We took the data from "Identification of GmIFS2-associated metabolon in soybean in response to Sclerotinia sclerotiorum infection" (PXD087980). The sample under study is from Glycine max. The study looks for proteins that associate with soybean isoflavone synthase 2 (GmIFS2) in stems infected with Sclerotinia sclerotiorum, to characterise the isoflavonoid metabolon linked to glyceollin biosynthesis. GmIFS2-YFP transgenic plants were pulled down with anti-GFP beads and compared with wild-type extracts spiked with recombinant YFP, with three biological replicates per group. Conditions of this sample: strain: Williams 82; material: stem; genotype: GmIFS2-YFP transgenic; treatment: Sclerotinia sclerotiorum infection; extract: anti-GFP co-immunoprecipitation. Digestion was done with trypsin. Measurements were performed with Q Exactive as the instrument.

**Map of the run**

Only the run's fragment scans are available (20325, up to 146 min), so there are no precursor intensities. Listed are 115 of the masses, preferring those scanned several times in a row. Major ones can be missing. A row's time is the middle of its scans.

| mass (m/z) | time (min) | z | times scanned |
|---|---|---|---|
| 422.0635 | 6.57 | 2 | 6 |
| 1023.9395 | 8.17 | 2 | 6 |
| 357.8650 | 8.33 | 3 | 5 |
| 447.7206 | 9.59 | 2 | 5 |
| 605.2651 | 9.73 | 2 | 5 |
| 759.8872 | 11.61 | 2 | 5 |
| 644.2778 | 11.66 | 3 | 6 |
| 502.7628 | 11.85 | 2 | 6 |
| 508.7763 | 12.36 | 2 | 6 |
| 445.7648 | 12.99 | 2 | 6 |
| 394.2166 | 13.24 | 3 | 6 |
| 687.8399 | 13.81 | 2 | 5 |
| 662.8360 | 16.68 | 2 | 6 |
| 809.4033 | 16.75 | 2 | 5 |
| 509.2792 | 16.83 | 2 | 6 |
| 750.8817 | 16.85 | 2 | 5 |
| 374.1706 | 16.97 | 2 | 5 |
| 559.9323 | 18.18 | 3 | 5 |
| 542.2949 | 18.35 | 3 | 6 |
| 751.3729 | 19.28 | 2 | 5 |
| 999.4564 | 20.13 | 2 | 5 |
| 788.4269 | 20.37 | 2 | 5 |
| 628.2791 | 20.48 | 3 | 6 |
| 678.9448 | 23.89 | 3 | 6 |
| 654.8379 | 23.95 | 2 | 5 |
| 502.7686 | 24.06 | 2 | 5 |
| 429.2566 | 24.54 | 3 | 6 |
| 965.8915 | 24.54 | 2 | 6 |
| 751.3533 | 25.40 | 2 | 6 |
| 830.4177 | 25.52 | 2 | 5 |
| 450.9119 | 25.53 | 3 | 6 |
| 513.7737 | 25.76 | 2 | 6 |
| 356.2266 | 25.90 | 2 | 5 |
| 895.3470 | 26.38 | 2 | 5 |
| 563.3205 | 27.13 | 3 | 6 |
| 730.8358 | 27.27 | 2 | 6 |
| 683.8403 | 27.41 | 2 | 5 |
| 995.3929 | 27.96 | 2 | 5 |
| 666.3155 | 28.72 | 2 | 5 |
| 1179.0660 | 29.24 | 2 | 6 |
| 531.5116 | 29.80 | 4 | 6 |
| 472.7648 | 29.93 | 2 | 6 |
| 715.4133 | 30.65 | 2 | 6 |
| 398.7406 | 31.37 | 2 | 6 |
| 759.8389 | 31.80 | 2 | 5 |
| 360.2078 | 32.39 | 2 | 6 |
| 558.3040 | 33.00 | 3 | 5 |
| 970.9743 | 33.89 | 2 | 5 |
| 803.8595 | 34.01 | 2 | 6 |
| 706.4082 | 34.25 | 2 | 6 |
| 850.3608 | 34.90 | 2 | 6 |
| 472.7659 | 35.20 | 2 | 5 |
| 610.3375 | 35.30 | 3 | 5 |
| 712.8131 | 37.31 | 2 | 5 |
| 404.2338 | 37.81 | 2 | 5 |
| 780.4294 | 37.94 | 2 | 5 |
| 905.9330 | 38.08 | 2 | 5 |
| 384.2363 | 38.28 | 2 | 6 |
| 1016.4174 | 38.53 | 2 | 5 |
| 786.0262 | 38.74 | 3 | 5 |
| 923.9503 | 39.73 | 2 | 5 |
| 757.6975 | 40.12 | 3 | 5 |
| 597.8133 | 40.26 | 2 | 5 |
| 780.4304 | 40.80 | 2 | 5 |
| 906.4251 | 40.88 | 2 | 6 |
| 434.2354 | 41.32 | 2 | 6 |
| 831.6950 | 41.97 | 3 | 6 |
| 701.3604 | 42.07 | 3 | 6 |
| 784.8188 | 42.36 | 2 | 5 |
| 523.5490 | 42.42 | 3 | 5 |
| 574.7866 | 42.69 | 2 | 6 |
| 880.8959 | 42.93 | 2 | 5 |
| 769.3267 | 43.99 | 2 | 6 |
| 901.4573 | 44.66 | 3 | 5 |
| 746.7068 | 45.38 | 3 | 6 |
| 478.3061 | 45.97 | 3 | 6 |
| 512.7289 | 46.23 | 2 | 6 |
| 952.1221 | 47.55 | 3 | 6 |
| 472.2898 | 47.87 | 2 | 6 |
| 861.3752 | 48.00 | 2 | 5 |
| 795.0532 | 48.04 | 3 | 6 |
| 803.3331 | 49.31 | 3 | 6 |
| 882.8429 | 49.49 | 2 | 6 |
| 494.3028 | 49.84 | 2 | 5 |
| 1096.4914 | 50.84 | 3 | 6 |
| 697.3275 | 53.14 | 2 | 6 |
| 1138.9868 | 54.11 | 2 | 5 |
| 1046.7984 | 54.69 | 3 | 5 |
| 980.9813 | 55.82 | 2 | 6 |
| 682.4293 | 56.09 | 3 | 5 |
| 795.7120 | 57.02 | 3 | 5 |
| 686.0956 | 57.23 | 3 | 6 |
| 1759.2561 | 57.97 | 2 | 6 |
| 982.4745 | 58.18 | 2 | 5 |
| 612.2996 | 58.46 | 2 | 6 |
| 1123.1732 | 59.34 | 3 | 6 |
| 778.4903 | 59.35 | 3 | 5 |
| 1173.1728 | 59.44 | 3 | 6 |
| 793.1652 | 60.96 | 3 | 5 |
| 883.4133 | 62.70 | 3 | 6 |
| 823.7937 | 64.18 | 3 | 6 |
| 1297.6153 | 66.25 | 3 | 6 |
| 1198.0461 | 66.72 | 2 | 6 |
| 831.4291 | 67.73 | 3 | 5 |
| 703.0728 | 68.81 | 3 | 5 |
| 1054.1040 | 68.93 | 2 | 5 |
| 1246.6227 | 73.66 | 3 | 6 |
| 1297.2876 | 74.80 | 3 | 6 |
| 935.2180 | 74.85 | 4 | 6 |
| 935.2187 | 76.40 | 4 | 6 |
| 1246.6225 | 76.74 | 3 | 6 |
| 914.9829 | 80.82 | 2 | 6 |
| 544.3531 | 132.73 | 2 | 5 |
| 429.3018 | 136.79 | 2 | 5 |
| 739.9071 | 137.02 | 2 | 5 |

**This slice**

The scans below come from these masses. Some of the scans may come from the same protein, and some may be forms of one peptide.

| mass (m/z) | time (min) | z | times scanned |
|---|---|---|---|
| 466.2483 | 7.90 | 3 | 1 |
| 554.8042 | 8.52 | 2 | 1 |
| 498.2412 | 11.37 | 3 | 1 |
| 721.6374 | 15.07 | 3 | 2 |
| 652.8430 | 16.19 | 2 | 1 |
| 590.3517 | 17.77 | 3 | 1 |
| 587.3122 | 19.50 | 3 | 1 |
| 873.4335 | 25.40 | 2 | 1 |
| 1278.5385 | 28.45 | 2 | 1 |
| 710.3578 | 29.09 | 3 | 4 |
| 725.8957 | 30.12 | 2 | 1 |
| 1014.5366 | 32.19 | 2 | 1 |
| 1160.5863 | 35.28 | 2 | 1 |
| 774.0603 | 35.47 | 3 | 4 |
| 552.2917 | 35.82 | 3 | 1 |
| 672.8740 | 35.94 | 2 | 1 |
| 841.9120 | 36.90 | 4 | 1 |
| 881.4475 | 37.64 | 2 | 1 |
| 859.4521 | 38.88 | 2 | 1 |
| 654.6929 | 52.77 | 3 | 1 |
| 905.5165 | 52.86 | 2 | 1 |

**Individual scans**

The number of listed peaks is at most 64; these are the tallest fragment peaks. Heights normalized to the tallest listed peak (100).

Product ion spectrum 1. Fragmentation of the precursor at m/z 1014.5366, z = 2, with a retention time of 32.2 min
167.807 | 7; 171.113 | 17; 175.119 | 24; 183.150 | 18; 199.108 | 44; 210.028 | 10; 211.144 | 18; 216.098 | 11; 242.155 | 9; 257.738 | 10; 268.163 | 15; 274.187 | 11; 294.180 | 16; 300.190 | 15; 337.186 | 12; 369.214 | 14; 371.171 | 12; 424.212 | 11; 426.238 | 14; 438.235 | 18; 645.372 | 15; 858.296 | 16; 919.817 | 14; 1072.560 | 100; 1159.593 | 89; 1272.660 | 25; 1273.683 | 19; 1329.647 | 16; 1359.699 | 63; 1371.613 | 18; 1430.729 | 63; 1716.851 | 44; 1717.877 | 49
Peptide candidates:
1. TPIGSAAASLSPC[+57.0215]LGAVSNVR (very strong)
Annotated peaks: {"175.119": "y1 +R", "274.187": "y2 +V", "645.372": "y6", "1072.560": "y10", "1159.593": "y11 +S", "1272.660": "y12 +L", "1359.699": "y13 +S", "1430.729": "y14 +A", "1716.851": "y18", "199.108": "b2 +TP", "369.214": "b4 +IG", "294.180": "b3-H2O", "438.235": "b5-H2O", "171.113": "a2", "183.150": "int. PI-CO", "211.144": "int. PI", "216.098": "int. GSA", "268.163": "int. PIG", "426.238": "int. PIGSA"}

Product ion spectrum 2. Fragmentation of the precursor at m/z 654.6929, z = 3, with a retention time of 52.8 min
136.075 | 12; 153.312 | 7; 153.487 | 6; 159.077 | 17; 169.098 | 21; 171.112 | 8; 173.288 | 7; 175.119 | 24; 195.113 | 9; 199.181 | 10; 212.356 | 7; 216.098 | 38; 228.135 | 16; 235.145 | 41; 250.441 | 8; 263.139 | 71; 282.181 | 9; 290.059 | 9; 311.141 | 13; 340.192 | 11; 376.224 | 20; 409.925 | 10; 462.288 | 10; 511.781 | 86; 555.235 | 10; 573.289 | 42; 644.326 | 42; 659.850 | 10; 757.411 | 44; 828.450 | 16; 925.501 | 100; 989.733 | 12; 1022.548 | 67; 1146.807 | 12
Peptide candidates:
1. TGGLGDVLGGLPPALAGFGHR (strong)
Annotated peaks: {"175.119": "y1 +R", "573.289": "y5", "644.326": "y6 +A", "757.411": "y7 +L", "828.450": "y8 +A", "925.501": "y9 +P", "1022.548": "y10 +P", "511.781": "y10^2+", "159.077": "b2 +TG", "216.098": "b3 +G", "169.098": "int. PA", "171.112": "int. GL", "195.113": "int. PP", "228.135": "int. GGL", "282.181": "int. PAL"}

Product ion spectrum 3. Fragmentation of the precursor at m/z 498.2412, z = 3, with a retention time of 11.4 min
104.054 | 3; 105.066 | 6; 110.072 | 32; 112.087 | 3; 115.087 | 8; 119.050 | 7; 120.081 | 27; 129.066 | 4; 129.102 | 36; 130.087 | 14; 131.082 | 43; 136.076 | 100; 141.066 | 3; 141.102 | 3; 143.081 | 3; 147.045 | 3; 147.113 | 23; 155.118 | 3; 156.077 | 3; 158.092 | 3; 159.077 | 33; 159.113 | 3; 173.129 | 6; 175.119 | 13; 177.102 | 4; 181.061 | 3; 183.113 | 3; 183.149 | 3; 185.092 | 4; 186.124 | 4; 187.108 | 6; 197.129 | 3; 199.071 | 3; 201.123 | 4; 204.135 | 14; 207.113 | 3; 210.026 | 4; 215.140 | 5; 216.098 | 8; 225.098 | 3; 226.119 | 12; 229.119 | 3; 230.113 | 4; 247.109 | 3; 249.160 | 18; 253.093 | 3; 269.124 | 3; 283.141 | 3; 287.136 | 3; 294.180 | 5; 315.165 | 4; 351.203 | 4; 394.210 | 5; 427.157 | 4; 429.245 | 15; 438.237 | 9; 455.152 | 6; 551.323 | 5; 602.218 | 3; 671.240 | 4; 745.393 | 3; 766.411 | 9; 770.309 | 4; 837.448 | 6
Peptide candidates:
1. YIDSDHFSVPQGK (weak)
Annotated peaks: {"147.113": "y1 +K", "204.135": "y2 +G", "429.245": "y4 +PQ", "129.102": "y1-H2O", "130.087": "y1-NH3", "186.124": "y2-H2O", "187.108": "y2-NH3", "315.165": "y3-NH3", "745.393": "y7-NH3", "249.160": "a2", "197.129": "int. VP", "201.123": "int. ID-CO", "225.098": "int. DH-CO", "226.119": "int. PQ", "229.119": "int. ID", "253.093": "int. DH", "283.141": "int. PQG", "455.152": "int. DSDH", "110.072": "imm H", "120.081": "imm F", "136.076": "imm Y"}

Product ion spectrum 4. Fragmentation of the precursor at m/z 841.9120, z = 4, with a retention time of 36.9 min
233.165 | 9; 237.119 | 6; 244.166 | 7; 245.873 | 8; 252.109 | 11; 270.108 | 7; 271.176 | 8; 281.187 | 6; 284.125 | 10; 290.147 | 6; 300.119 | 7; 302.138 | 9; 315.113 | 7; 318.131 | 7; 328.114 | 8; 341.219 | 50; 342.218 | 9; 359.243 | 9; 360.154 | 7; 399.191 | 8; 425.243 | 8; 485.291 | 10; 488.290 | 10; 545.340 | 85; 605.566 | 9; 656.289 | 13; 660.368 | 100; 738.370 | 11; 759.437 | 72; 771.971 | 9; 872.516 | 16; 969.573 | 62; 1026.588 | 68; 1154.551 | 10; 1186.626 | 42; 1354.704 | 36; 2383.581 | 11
Peptide candidates:
1. AESETVEMLIHNPGKEEDPAC[+57.0215]GPLVDSVALR selected as M+1 (strong)
2. AESETVEMLIHN[+0.9840]PGKEEDPAC[+57.0215]GPLVDSVALR (very weak)
A deamidated peptide is hard to tell from a heavier isotope of the unmodified one.
Annotated peaks, assuming the first: {"359.243": "y3 +ALR", "545.340": "y5 +SV", "660.368": "y6 +D", "759.437": "y7 +V", "872.516": "y8 +L", "969.573": "y9 +P", "485.291": "y9^2+", "1026.588": "y10 +G", "1186.626": "y11 +C[+57.0215]", "1354.704": "y13 +PA", "271.176": "y2-NH3", "342.218": "y3-NH3", "270.108": "b3-H2O", "252.109": "int. HN", "284.125": "int. DPA", "300.119": "int. SET-H2O", "315.113": "int. C[+57.0215]GP", "318.131": "int. SET", "425.243": "int. PLVD", "656.289": "int. PGKEED"}

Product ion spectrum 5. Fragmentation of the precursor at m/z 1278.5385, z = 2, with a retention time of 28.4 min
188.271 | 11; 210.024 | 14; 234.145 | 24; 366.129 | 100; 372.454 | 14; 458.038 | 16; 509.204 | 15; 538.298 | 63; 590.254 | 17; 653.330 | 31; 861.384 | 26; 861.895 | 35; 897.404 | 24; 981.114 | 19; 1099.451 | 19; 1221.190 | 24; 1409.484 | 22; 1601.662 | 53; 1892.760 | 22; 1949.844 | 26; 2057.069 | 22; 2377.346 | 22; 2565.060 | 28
Peptide candidates:
1. SDYLQGGFSGSDATASDEDDLYSR (strong)
Annotated peaks: {"538.298": "y4", "653.330": "y5 +D", "897.404": "y7 +ED", "1601.662": "y15", "1892.760": "y18 +GFS", "366.129": "b3 +SDY", "1099.451": "b11", "590.254": "b5-NH3"}

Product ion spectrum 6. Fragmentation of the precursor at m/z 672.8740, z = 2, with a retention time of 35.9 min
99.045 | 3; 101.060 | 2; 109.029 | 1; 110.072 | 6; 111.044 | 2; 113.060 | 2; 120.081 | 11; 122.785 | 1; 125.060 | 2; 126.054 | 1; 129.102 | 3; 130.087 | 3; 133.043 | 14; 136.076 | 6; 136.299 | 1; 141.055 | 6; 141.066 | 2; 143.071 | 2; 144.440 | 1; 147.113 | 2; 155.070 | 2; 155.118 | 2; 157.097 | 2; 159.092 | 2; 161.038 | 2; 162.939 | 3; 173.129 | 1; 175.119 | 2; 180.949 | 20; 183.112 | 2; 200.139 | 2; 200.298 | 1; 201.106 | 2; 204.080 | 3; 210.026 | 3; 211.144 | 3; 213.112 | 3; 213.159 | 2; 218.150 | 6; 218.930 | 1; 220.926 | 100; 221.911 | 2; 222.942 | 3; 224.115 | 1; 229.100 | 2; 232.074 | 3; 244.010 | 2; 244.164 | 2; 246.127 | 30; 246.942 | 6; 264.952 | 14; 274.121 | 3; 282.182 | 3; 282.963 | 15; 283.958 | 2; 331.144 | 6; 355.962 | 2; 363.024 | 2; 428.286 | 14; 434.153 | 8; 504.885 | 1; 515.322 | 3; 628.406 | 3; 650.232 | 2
Peptide candidates:
1. C[+57.0215]LC[+57.0215]AVLLSPLAK (very strong)
Annotated peaks: {"147.113": "y1 +K", "218.150": "y2 +A", "428.286": "y4 +PL", "515.322": "y5 +S", "628.406": "y6 +L", "274.121": "b2 +C[+57.0215]L", "434.153": "b3 +C[+57.0215]", "129.102": "y1-H2O", "130.087": "y1-NH3", "200.139": "y2-H2O", "133.043": "a1", "246.127": "a2", "282.182": "int. PLA", "331.144": "int. C[+57.0215]AV"}

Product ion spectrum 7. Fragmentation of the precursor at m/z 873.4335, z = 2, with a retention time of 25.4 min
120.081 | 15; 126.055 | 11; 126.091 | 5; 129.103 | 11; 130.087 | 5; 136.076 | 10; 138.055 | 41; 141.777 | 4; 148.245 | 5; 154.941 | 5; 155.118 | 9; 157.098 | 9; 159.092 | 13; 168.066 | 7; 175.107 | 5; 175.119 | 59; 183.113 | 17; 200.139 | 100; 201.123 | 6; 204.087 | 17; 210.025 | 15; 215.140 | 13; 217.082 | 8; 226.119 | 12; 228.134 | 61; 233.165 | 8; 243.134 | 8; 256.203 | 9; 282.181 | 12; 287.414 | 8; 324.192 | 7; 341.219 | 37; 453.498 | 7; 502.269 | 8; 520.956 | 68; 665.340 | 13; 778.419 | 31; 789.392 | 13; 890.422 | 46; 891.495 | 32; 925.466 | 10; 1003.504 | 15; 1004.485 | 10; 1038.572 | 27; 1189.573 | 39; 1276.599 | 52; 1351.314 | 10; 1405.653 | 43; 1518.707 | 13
Peptide candidates:
1. NLLESGELTQEEIDR (very strong)
Annotated peaks: {"175.119": "y1 +R", "890.422": "y7", "1003.504": "y8 +L", "1189.573": "y10 +GE", "1276.599": "y11 +S", "1405.653": "y12 +E", "228.134": "b2 +NL", "341.219": "b3 +L", "324.192": "b3-NH3", "200.139": "a2", "215.140": "int. LT", "217.082": "int. ES", "243.134": "int. LE"}

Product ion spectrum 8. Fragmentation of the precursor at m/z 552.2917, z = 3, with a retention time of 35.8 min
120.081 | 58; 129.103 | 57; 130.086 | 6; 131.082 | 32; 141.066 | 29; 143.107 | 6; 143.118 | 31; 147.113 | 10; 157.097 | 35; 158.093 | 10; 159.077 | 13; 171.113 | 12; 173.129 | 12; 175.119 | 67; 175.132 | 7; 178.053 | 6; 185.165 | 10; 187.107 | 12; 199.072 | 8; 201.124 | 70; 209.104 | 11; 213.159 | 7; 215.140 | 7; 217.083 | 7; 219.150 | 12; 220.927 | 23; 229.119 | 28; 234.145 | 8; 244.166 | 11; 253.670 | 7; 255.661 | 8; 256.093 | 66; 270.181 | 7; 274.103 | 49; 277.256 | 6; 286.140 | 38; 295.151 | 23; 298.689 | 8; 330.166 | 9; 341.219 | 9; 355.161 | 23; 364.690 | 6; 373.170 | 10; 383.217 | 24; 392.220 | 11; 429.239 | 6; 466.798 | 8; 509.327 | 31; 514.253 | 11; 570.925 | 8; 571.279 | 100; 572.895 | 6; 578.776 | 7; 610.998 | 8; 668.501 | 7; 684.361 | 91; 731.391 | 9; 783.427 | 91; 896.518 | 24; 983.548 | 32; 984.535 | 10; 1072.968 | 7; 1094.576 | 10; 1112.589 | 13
Peptide candidates:
1. ASDLGVESIVIGMAHR (very strong)
Annotated peaks: {"175.119": "y1 +R", "383.217": "y3 +AH", "514.253": "y4 +M", "571.279": "y5 +G", "286.140": "y5^2+", "684.361": "y6 +I", "783.427": "y7 +V", "392.220": "y7^2+", "896.518": "y8 +I", "983.548": "y9 +S", "1112.589": "y10 +E", "159.077": "b2 +AS", "274.103": "b3 +D", "158.093": "y1-NH3", "295.151": "y2-NH3", "1094.576": "y10-H2O", "141.066": "b2-H2O", "256.093": "b3-H2O", "131.082": "a2", "129.103": "int. GV-CO", "143.118": "int. LG-CO", "157.097": "int. GV", "171.113": "int. LG", "173.129": "int. SI-CO", "185.165": "int. IV-CO", "199.072": "int. ES-H2O", "201.124": "int. SI", "209.104": "int. AH", "213.159": "int. IV", "217.083": "int. ES", "229.119": "int. DL", "270.181": "int. LGV", "330.166": "int. ESI", "373.170": "int. SDLG"}

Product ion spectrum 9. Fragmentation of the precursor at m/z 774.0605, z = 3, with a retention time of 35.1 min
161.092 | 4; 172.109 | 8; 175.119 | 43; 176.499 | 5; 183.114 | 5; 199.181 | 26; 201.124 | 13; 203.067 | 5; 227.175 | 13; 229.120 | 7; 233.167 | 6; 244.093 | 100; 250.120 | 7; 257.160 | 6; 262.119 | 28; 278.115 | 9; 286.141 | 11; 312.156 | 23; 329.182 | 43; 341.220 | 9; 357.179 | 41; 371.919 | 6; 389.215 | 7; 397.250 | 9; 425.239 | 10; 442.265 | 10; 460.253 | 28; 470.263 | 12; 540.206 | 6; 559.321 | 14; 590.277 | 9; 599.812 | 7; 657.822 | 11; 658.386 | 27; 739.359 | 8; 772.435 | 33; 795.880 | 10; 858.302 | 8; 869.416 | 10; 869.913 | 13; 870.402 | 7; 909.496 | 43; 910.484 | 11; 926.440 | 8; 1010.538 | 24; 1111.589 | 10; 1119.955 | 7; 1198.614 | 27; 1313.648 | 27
Peptide candidates:
1. AGDILIFNYDSTTHNVVAVDR (very strong)
Annotated peaks: {"175.119": "y1 +R", "389.215": "y3 +VD", "460.253": "y4 +A", "559.321": "y5 +V", "658.386": "y6 +V", "772.435": "y7 +N", "909.496": "y8 +H", "1010.538": "y9 +T", "1111.589": "y10 +T", "1198.614": "y11 +S", "599.812": "y11^2+", "1313.648": "y12 +D", "795.880": "y14^2+ +NY", "869.416": "y15^2+ +F", "244.093": "b3 +AGD", "357.179": "b4 +I", "470.263": "b5 +L", "329.182": "a4", "442.265": "a5", "199.181": "int. IL-CO", "201.124": "int. DI-CO", "203.067": "int. DS", "227.175": "int. IL", "229.120": "int. DI", "250.120": "int. NY-CO", "262.119": "int. FN", "278.115": "int. NY", "286.141": "int. GDI", "869.913": "y15^2+ isotope"}

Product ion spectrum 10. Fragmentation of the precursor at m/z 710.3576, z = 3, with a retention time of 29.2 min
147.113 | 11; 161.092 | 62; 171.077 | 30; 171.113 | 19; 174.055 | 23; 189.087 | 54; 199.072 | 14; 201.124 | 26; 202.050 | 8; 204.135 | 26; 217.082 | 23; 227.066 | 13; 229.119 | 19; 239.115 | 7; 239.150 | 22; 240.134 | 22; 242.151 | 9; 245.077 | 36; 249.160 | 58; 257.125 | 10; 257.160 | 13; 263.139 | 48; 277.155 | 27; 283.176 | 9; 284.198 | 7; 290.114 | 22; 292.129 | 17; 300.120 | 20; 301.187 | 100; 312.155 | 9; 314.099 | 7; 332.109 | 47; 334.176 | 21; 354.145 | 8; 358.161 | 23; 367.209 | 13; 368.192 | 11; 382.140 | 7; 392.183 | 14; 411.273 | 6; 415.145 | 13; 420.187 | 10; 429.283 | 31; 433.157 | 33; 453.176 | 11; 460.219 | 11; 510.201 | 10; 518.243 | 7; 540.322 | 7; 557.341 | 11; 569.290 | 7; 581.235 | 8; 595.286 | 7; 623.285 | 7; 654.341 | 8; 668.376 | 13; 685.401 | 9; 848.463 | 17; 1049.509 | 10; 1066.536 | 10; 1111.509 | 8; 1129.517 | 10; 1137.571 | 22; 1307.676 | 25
Peptide candidates: none found

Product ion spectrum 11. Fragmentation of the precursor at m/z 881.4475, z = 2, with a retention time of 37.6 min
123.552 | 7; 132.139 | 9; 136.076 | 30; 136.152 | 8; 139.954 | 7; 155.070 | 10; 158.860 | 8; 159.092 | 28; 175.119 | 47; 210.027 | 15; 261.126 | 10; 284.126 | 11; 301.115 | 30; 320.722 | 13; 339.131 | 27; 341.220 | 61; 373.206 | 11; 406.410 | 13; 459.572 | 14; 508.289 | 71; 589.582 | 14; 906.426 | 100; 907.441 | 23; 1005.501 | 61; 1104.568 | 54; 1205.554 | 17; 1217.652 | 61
Peptide candidates:
1. QGDMLLVVPEGDYAVR (strong)
Annotated peaks: {"175.119": "y1 +R", "508.289": "y4 +YAV", "906.426": "y8", "1005.501": "y9 +V", "1104.568": "y10 +V", "1217.652": "y11 +L", "301.115": "b3 +QGD", "284.126": "int. PEG", "136.076": "imm Y"}

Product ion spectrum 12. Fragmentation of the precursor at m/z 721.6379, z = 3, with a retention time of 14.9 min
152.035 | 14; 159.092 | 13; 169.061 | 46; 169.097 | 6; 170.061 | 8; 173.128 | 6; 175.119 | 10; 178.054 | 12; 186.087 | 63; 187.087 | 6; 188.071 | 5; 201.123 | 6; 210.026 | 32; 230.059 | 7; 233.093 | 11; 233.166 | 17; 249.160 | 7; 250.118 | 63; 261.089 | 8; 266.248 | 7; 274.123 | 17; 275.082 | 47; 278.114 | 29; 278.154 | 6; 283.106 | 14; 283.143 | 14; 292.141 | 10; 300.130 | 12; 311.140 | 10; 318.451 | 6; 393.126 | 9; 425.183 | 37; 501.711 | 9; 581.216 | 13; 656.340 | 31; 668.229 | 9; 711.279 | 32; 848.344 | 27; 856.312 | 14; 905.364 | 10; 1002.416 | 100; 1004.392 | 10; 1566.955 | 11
Peptide candidates:
1. GQNYFIC[+57.0215]NYPGHC[+57.0215]ESGMK selected as M+1 (strong)
Annotated peaks: {"278.154": "y2 +MK", "711.279": "y6", "848.344": "y7 +H", "905.364": "y8 +G", "1002.416": "y9 +P", "501.711": "y9^2+", "186.087": "b2 +GQ", "300.130": "b3 +N", "169.061": "b2-NH3", "283.106": "b3-NH3", "292.141": "int. PGH", "425.183": "int. NYF", "581.216": "int. PGHC[+57.0215]E"}

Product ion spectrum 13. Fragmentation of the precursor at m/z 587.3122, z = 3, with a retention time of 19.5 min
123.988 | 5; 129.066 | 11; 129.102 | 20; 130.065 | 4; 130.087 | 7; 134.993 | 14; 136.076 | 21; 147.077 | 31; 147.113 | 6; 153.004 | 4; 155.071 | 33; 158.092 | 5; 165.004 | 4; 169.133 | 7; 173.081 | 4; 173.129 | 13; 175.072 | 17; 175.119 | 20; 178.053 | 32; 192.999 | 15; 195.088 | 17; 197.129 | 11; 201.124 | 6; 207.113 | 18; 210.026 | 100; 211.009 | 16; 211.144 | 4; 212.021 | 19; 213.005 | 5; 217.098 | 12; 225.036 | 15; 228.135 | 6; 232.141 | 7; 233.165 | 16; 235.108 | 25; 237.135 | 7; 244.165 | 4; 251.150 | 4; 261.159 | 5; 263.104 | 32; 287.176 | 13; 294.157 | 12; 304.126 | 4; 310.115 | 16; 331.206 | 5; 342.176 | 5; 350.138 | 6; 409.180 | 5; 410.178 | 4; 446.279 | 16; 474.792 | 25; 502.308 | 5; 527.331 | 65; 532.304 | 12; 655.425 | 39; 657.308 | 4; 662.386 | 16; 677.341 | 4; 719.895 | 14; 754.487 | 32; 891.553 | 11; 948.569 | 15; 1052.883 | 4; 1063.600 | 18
Peptide candidates:
1. SSFDFIDGHVKPVVGR (very strong)
Annotated peaks: {"175.119": "y1 +R", "232.141": "y2 +G", "331.206": "y3 +V", "527.331": "y5 +PV", "655.425": "y6 +K", "754.487": "y7 +V", "891.553": "y8 +H", "446.279": "y8^2+", "948.569": "y9 +G", "474.792": "y9^2+", "1063.600": "y10 +D", "532.304": "y10^2+", "662.386": "y12^2+ +FI", "719.895": "y13^2+ +D", "175.072": "b2 +SS", "158.092": "y1-NH3", "304.126": "b3-H2O", "657.308": "b12-NH3^2+", "147.077": "a2", "294.157": "int. GHV", "310.115": "int. DGH", "350.138": "int. SFD", "409.180": "int. DGHV"}

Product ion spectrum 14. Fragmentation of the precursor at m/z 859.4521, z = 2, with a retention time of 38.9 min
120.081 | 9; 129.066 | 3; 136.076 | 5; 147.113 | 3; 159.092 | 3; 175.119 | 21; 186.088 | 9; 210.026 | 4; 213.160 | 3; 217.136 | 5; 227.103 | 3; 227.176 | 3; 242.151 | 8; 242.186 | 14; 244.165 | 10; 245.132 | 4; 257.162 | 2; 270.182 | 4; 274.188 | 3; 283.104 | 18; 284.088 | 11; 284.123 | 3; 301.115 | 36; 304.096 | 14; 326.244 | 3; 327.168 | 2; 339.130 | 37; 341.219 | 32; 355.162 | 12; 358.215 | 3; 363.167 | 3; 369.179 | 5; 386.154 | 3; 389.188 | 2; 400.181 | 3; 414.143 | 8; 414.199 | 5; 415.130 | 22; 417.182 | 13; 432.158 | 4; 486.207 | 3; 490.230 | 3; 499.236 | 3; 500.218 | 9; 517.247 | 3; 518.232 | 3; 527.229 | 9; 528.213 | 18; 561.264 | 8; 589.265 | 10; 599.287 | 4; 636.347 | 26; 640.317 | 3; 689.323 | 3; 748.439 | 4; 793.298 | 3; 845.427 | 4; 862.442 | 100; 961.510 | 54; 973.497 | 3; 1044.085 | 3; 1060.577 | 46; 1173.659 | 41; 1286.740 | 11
Peptide candidates:
1. QGDMLLVVPEGAYAVR (very strong)
Annotated peaks: {"175.119": "y1 +R", "274.188": "y2 +V", "636.347": "y6", "862.442": "y8 +PE", "961.510": "y9 +V", "1060.577": "y10 +V", "1173.659": "y11 +L", "1286.740": "y12 +L", "186.088": "b2 +QG", "301.115": "b3 +D", "432.158": "b4 +M", "257.162": "y2-NH3", "283.104": "b3-H2O", "284.088": "b3-NH3", "414.143": "b4-H2O", "415.130": "b4-NH3", "527.229": "b5-H2O", "528.213": "b5-NH3", "640.317": "b6-H2O", "129.066": "int. GA", "213.160": "int. LV", "217.136": "int. ML-CO", "227.103": "int. PE", "227.176": "int. LL", "245.132": "int. ML", "284.123": "int. PEG", "304.096": "int. GDM", "326.244": "int. LLV", "355.162": "int. PEGA", "358.215": "int. MLL", "363.167": "int. GAYA", "417.182": "int. GDML", "589.265": "int. PEGAYA", "136.076": "imm Y"}

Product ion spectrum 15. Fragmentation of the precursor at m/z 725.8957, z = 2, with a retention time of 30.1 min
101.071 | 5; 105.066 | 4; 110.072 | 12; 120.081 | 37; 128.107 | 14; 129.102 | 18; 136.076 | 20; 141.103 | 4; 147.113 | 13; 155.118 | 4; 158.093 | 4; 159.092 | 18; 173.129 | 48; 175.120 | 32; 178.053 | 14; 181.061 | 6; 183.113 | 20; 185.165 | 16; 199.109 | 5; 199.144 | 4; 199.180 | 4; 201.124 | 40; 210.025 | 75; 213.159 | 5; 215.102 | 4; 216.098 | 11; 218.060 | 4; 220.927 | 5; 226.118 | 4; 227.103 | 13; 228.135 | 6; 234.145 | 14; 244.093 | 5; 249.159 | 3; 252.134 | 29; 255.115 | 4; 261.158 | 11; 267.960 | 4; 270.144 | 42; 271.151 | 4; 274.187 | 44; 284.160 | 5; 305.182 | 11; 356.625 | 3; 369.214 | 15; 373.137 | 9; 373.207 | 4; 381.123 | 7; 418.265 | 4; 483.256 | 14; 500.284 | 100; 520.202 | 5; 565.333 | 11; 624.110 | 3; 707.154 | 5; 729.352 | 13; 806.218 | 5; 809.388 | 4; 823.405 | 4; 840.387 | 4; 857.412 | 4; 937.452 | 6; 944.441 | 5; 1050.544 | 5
Peptide candidates:
1. VTSILNEEFLASK (very strong)
Annotated peaks: {"147.113": "y1 +K", "234.145": "y2 +S", "305.182": "y3 +A", "418.265": "y4 +L", "565.333": "y5 +F", "937.452": "y8 +NEE", "1050.544": "y9 +L", "201.124": "b2 +VT", "129.102": "y1-H2O", "183.113": "b2-H2O", "270.144": "b3-H2O", "173.129": "a2", "373.137": "int. NEE", "520.202": "int. NEEF", "120.081": "imm F"}

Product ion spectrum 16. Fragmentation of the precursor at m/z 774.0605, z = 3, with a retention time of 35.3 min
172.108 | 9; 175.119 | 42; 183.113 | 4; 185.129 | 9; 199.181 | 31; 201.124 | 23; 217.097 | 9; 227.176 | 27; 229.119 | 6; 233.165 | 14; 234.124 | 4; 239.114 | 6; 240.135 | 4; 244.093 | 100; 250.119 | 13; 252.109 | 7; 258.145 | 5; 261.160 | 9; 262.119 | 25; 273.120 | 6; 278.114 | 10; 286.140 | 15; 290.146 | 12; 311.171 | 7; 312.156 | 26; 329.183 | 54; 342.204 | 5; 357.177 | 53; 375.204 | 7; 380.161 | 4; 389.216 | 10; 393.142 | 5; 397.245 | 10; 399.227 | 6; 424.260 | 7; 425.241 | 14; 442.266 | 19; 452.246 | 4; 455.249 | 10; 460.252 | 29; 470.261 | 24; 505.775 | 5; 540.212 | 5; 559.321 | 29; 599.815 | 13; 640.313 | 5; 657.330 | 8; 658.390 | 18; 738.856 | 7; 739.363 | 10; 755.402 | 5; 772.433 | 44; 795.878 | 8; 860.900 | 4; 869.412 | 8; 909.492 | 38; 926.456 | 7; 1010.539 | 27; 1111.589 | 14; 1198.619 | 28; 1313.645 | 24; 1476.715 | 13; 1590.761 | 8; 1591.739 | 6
The same precursor as scan 9 and at about the same time. Recurring here: that scan's y8, y9, y10, y11, y11^2+, y12, y14^2+ and y15^2+.
Peptide candidates:
1. AGDILIFNYDSTTHNVVAVDR (very strong)
Annotated peaks: {"175.119": "y1 +R", "290.146": "y2 +D", "389.216": "y3 +V", "460.252": "y4 +A", "559.321": "y5 +V", "658.390": "y6 +V", "772.433": "y7 +N", "909.492": "y8 +H", "455.249": "y8^2+", "1010.539": "y9 +T", "505.775": "y9^2+", "1111.589": "y10 +T", "1198.619": "y11 +S", "599.815": "y11^2+", "1313.645": "y12 +D", "657.330": "y12^2+", "1476.715": "y13 +Y", "738.856": "y13^2+", "1590.761": "y14 +N", "795.878": "y14^2+", "869.412": "y15^2+ +F", "244.093": "b3 +AGD", "357.177": "b4 +I", "470.261": "b5 +L", "273.120": "y2-NH3", "755.402": "y7-NH3", "860.900": "y15-NH3^2+", "452.246": "b5-H2O", "329.183": "a4", "442.266": "a5", "199.181": "int. IL-CO", "201.124": "int. DI-CO", "227.176": "int. IL", "229.119": "int. DI", "233.165": "int. IF-CO", "234.124": "int. FN-CO", "239.114": "int. TH", "250.119": "int. NY-CO", "252.109": "int. HN", "261.160": "int. IF", "262.119": "int. FN", "278.114": "int. NY", "286.140": "int. GDI", "342.204": "int. DIL", "375.204": "int. IFN", "393.142": "int. NYD", "399.227": "int. GDIL", "540.212": "int. FNYD", "739.363": "y13^2+ isotope"}

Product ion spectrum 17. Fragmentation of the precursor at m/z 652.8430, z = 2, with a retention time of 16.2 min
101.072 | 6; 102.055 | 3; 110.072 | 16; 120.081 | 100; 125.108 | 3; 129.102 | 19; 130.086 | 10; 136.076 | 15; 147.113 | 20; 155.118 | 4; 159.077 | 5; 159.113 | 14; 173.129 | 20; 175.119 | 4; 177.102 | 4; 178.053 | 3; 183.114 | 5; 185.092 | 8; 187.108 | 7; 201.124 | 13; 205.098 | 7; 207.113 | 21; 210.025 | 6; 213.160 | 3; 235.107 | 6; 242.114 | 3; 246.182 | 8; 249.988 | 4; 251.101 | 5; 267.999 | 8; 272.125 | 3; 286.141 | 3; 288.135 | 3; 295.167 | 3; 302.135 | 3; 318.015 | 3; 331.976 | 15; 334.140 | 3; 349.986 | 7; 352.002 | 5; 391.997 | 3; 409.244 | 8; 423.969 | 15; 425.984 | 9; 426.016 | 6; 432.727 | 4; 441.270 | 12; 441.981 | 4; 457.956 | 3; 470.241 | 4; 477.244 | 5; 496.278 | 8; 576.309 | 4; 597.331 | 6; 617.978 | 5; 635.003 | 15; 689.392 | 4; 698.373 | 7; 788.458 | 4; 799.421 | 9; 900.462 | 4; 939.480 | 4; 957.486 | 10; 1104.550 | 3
Peptide candidates:
1. LSFGTTTTSYVK (very strong)
Annotated peaks: {"147.113": "y1 +K", "246.182": "y2 +V", "409.244": "y3 +Y", "496.278": "y4 +S", "597.331": "y5 +T", "698.373": "y6 +T", "799.421": "y7 +T", "900.462": "y8 +T", "957.486": "y9 +G", "1104.550": "y10 +F", "201.124": "b2 +LS", "129.102": "y1-H2O", "130.086": "y1-NH3", "939.480": "y9-H2O", "470.241": "y9-H2O^2+", "183.114": "b2-H2O", "173.129": "a2", "159.077": "int. GT", "177.102": "int. FG-CO", "205.098": "int. FG", "207.113": "int. SF-CO", "235.107": "int. SF", "251.101": "int. SY", "120.081": "imm F", "136.076": "imm Y"}

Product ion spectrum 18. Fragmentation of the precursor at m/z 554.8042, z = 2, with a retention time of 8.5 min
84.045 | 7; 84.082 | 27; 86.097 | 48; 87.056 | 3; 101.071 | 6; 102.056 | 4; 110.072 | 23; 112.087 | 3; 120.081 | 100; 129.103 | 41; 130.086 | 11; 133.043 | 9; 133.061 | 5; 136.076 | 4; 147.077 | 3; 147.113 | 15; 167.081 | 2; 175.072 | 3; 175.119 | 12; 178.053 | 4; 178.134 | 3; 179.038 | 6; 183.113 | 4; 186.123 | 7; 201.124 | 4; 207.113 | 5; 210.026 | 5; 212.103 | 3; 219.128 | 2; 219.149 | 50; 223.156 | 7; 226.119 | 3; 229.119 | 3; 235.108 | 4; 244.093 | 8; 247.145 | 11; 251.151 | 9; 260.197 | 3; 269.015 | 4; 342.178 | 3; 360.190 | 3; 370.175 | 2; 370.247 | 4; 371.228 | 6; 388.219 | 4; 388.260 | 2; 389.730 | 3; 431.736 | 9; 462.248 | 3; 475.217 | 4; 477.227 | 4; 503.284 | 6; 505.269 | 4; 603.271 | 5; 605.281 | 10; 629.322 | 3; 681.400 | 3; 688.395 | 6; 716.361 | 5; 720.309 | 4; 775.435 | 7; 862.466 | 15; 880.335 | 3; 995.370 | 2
Peptide candidates:
1. VFSSGKDQIK (very strong)
Annotated peaks: {"147.113": "y1 +K", "260.197": "y2 +I", "388.260": "y3 +Q", "503.284": "y4 +D", "688.395": "y6 +GK", "775.435": "y7 +S", "388.219": "y7^2+", "862.466": "y8 +S", "431.736": "y8^2+", "505.269": "y9^2+ +F", "247.145": "b2 +VF", "129.103": "y1-H2O", "130.086": "y1-NH3", "370.247": "y3-H2O", "371.228": "y3-NH3", "219.149": "a2", "147.077": "int. SS-CO", "175.072": "int. SS", "186.123": "int. GK", "207.113": "int. FS-CO", "235.108": "int. FS", "244.093": "int. DQ", "360.190": "int. SSGK", "84.045": "imm Q-NH3", "84.082": "imm K-NH3", "86.097": "imm L/I", "101.071": "imm Q", "120.081": "imm F"}

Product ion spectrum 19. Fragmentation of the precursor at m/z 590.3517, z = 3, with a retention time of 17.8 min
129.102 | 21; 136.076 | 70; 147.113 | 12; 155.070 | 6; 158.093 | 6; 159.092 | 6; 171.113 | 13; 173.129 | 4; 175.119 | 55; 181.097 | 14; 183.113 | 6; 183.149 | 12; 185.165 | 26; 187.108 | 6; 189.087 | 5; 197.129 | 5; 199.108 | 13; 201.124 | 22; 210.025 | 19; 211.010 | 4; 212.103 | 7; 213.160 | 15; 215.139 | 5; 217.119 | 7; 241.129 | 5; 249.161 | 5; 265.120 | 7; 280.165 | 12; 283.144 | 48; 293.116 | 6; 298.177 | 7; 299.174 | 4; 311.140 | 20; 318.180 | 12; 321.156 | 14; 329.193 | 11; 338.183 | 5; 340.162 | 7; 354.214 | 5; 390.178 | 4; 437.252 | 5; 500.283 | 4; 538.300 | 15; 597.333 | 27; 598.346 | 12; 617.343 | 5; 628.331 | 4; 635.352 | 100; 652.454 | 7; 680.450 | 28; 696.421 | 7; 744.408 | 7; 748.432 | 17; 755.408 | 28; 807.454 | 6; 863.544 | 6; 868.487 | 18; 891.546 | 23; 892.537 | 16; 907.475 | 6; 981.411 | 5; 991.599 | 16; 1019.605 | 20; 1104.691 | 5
Peptide candidates:
1. VLTRPLPNQLPTVYR selected as M+2 (very strong)
Annotated peaks: {"175.119": "y1 +R", "338.183": "y2 +Y", "437.252": "y3 +V", "538.300": "y4 +T", "635.352": "y5 +P", "318.180": "y5^2+", "748.432": "y6 +L", "213.160": "b2 +VL", "680.450": "b6", "891.546": "b8 +PN", "1019.605": "b9 +Q", "158.093": "y1-NH3", "321.156": "y2-NH3", "617.343": "y5-H2O", "185.165": "a2", "652.454": "a6", "863.544": "a8", "171.113": "int. PT-CO", "173.129": "int. TV-CO", "181.097": "int. PT-H2O", "183.113": "int. TV-H2O", "197.129": "int. LT-H2O", "199.108": "int. PT", "201.124": "int. TV", "212.103": "int. PN", "215.139": "int. LT", "280.165": "int. PTV-H2O", "298.177": "int. PTV", "340.162": "int. PNQ", "136.076": "imm Y"}

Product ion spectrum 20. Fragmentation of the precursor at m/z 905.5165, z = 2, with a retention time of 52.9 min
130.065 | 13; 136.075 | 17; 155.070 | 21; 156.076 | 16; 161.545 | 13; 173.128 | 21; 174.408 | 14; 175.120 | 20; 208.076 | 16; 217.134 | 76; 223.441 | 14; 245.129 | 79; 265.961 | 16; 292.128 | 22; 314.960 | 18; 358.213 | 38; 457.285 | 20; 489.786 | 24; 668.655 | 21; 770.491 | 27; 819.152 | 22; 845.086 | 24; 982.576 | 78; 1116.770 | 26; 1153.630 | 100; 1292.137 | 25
Peptide candidates:
1. SIPFLVGNPDIALVQAR (strong)
Annotated peaks: {"175.120": "y1 +R", "770.491": "y7", "982.576": "y9 +PD", "1153.630": "b11", "173.128": "a2", "358.213": "int. IPF"}

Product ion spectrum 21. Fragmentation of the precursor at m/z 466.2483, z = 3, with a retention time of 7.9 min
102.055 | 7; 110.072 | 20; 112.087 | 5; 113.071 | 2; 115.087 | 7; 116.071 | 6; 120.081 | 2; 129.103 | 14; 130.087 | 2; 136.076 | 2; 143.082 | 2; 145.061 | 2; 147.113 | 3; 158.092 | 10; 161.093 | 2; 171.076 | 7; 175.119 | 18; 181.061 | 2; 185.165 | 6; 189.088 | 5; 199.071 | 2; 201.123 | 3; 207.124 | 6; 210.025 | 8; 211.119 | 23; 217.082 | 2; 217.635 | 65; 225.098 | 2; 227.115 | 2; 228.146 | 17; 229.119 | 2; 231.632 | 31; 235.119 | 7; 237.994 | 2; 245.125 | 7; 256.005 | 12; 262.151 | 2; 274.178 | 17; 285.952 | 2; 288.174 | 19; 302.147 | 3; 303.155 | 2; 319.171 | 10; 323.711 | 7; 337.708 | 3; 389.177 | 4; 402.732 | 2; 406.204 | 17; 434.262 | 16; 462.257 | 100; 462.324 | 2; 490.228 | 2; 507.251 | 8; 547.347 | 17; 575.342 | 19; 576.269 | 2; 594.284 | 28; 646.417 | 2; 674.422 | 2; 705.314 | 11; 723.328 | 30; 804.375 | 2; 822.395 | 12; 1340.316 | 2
Peptide candidates:
1. ARPHLVESTSGSR (very strong)
Annotated peaks: {"175.119": "y1 +R", "262.151": "y2 +S", "319.171": "y3 +G", "406.204": "y4 +S", "507.251": "y5 +T", "594.284": "y6 +S", "723.328": "y7 +E", "822.395": "y8 +V", "228.146": "b2 +AR", "462.257": "b4 +PH", "231.632": "b4^2+", "575.342": "b5 +L", "288.174": "b5^2+", "337.708": "b6^2+ +V", "158.092": "y1-NH3", "245.125": "y2-NH3", "302.147": "y3-NH3", "389.177": "y4-NH3", "490.228": "y5-NH3", "576.269": "y6-H2O", "705.314": "y7-H2O", "211.119": "b2-NH3", "434.262": "a4", "547.347": "a5", "145.061": "int. SG", "161.093": "int. ST-CO", "171.076": "int. ST-H2O", "189.088": "int. ST", "199.071": "int. ES-H2O", "201.123": "int. VE-CO", "207.124": "int. PH-CO", "217.082": "int. ES", "229.119": "int. VE", "235.119": "int. PH", "102.055": "imm E", "110.072": "imm H", "112.087": "imm R-NH3"}

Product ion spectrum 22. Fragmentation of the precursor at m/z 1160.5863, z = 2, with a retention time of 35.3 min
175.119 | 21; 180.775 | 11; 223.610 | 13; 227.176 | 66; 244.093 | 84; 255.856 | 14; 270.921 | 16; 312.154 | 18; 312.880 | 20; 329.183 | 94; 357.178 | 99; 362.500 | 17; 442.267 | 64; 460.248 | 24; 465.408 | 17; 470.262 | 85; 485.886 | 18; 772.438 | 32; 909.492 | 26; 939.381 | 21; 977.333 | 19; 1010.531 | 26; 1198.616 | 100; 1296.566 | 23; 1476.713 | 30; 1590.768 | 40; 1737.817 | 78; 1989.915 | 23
Same neutral mass as scan 9, in a different charge state and at about the same time. Recurring here: scan 9's b4, b5, y1, y4, y7, y8, y9 and y11.
Peptide candidates:
1. AGDILIFNYDSTTHNVVAVDR (very strong)
Annotated peaks: {"175.119": "y1 +R", "460.248": "y4 +AVD", "772.438": "y7 +NVV", "909.492": "y8 +H", "1010.531": "y9 +T", "1198.616": "y11 +ST", "1476.713": "y13 +YD", "1590.768": "y14 +N", "1737.817": "y15 +F", "244.093": "b3 +AGD", "357.178": "b4 +I", "470.262": "b5 +L", "329.183": "a4", "442.267": "a5", "227.176": "int. IL"}

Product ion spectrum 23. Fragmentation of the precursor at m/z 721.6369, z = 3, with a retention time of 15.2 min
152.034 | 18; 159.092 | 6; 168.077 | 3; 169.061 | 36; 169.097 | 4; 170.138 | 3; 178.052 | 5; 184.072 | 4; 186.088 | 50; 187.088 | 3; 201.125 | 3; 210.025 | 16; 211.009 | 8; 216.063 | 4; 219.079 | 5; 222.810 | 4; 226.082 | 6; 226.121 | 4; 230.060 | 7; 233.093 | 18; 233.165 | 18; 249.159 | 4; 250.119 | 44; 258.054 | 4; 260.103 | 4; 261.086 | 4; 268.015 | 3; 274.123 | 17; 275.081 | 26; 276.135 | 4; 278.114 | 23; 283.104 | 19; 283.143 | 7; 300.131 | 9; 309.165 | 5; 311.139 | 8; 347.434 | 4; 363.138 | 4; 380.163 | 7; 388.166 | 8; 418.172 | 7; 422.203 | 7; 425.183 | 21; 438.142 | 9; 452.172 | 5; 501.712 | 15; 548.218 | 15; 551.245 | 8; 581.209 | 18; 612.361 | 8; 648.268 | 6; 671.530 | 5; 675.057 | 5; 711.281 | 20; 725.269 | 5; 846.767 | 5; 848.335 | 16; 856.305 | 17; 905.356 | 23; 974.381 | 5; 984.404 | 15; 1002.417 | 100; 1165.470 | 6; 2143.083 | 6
Peptide candidates:
1. GQNYFIC[+57.0215]NYPGHC[+57.0215]ESGMK selected as M+1 (very strong)
Annotated peaks: {"422.203": "y4", "551.245": "y5 +E", "711.281": "y6 +C[+57.0215]", "848.335": "y7 +H", "905.356": "y8 +G", "1002.417": "y9 +P", "501.712": "y9^2+", "1165.470": "y10 +Y", "186.088": "b2 +GQ", "300.131": "b3 +N", "984.404": "y9-H2O", "168.077": "b2-H2O", "169.061": "b2-NH3", "283.104": "b3-NH3", "250.119": "int. NY-CO", "274.123": "int. IC[+57.0215]", "275.081": "int. C[+57.0215]N", "278.114": "int. NY", "283.143": "int. YF-CO", "311.139": "int. YF", "388.166": "int. IC[+57.0215]N", "425.183": "int. NYF", "438.142": "int. C[+57.0215]NY", "452.172": "int. PGHC[+57.0215]", "581.209": "int. PGHC[+57.0215]E"}

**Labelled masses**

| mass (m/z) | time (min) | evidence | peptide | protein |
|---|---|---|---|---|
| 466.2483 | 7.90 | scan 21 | ARPHLVESTSGSR | Prohibitin (I1LUJ6) |
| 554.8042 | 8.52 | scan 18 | VFSSGKDQIK | Basic blue protein (A0A0R0KC66) |
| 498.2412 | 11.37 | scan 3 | YIDSDHFSVPQGK (uncertain) | DUF642 domain-containing protein (I1MWQ0), if the peptide is right |
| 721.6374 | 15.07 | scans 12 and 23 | GQNYFIC[+57.0215]NYPGHC[+57.0215]ESGMK selected as M+1 | Basic blue protein (A0A0R0KC66) |
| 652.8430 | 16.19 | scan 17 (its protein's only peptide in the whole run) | LSFGTTTTSYVK | Peptidase A1 domain-containing protein (I1KYC4) (rests on one peptide) |
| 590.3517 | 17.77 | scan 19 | VLTRPLPNQLPTVYR selected as M+2 | Prohibitin (I1LUJ6) |
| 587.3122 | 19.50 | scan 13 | SSFDFIDGHVKPVVGR | Granule-bound starch synthase 1, chloroplastic/amyloplastic (I1MKC8) |
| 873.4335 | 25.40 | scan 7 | NLLESGELTQEEIDR | 2-oxoglutarate dehydrogenase, mitochondrial (I1JDR2) |
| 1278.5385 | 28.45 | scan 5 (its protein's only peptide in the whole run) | SDYLQGGFSGSDATASDEDDLYSR | 26S proteasome regulatory subunit 6B homolog (A0A0R4J4L8) (rests on one peptide) |
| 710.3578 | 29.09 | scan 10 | unlabelled | - |
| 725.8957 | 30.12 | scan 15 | VTSILNEEFLASK | 2-oxoglutarate dehydrogenase, mitochondrial (I1JDR2) |
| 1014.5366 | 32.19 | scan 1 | TPIGSAAASLSPC[+57.0215]LGAVSNVR | Bifunctional inhibitor/plant lipid transfer protein/seed storage helical domain-containing protein (C6T0Z4) |
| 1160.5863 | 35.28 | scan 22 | AGDILIFNYDSTTHNVVAVDR | Basic blue protein (A0A0R0KC66) |
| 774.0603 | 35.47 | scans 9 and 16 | AGDILIFNYDSTTHNVVAVDR | Basic blue protein (A0A0R0KC66) |
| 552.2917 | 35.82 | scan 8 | ASDLGVESIVIGMAHR | 2-oxoglutarate dehydrogenase, mitochondrial (I1JDR2) |
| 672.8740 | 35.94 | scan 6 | C[+57.0215]LC[+57.0215]AVLLSPLAK | Bifunctional inhibitor/plant lipid transfer protein/seed storage helical domain-containing protein (C6T0Z4) |
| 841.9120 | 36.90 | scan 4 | AESETVEMLIHNPGKEEDPAC[+57.0215]GPLVDSVALR selected as M+1 | DUF642 domain-containing protein (I1MWQ0) |
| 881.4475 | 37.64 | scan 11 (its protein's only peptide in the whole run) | QGDMLLVVPEGDYAVR | DUF642 domain-containing protein (I1MCI8) (rests on one peptide) |
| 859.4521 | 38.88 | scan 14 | QGDMLLVVPEGAYAVR | DUF642 domain-containing protein (I1MWQ0) |
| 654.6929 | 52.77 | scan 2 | TGGLGDVLGGLPPALAGFGHR | Granule-bound starch synthase 1, chloroplastic/amyloplastic (I1MKC8) |
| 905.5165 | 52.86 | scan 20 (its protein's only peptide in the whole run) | SIPFLVGNPDIALVQAR | glucomannan 4-beta-mannosyltransferase (I1LRC1) (rests on one peptide) |

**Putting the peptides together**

- Scans 1 and 6: 2 peptides of Bifunctional inhibitor/plant lipid transfer protein/seed storage helical domain-containing protein (LOC100500207, C6T0Z4). These scans cover residues 38-58 and 79-90 of its 123 residues.
- Scans 2 and 13: 2 peptides of Granule-bound starch synthase 1, chloroplastic/amyloplastic (LOC100817424, I1MKC8). These scans cover residues 104-124 and 294-309 of its 619 residues.
- Scans 4 and 14: 2 peptides of DUF642 domain-containing protein (LOC100813910, I1MWQ0). These scans cover residues 71-86 and 152-182 of its 366 residues. Scan 3 may belong here too.
- Scans 7, 8 and 15: 3 peptides of 2-oxoglutarate dehydrogenase, mitochondrial (LOC100786978, I1JDR2). These scans cover residues 290-305, 540-554 and 559-571 of its 1029 residues.
- Scans 9, 12, 16, 18, 22 and 23: 3 peptides of Basic blue protein (GLYMA_04G242300, A0A0R0KC66). These scans cover residues 70-90, 104-113 and 117-134 of its 140 residues.
- Scans 19 and 21: 2 peptides of Prohibitin (LOC100793227, I1LUJ6). These scans cover residues 129-141 and 152-166 of its 336 residues.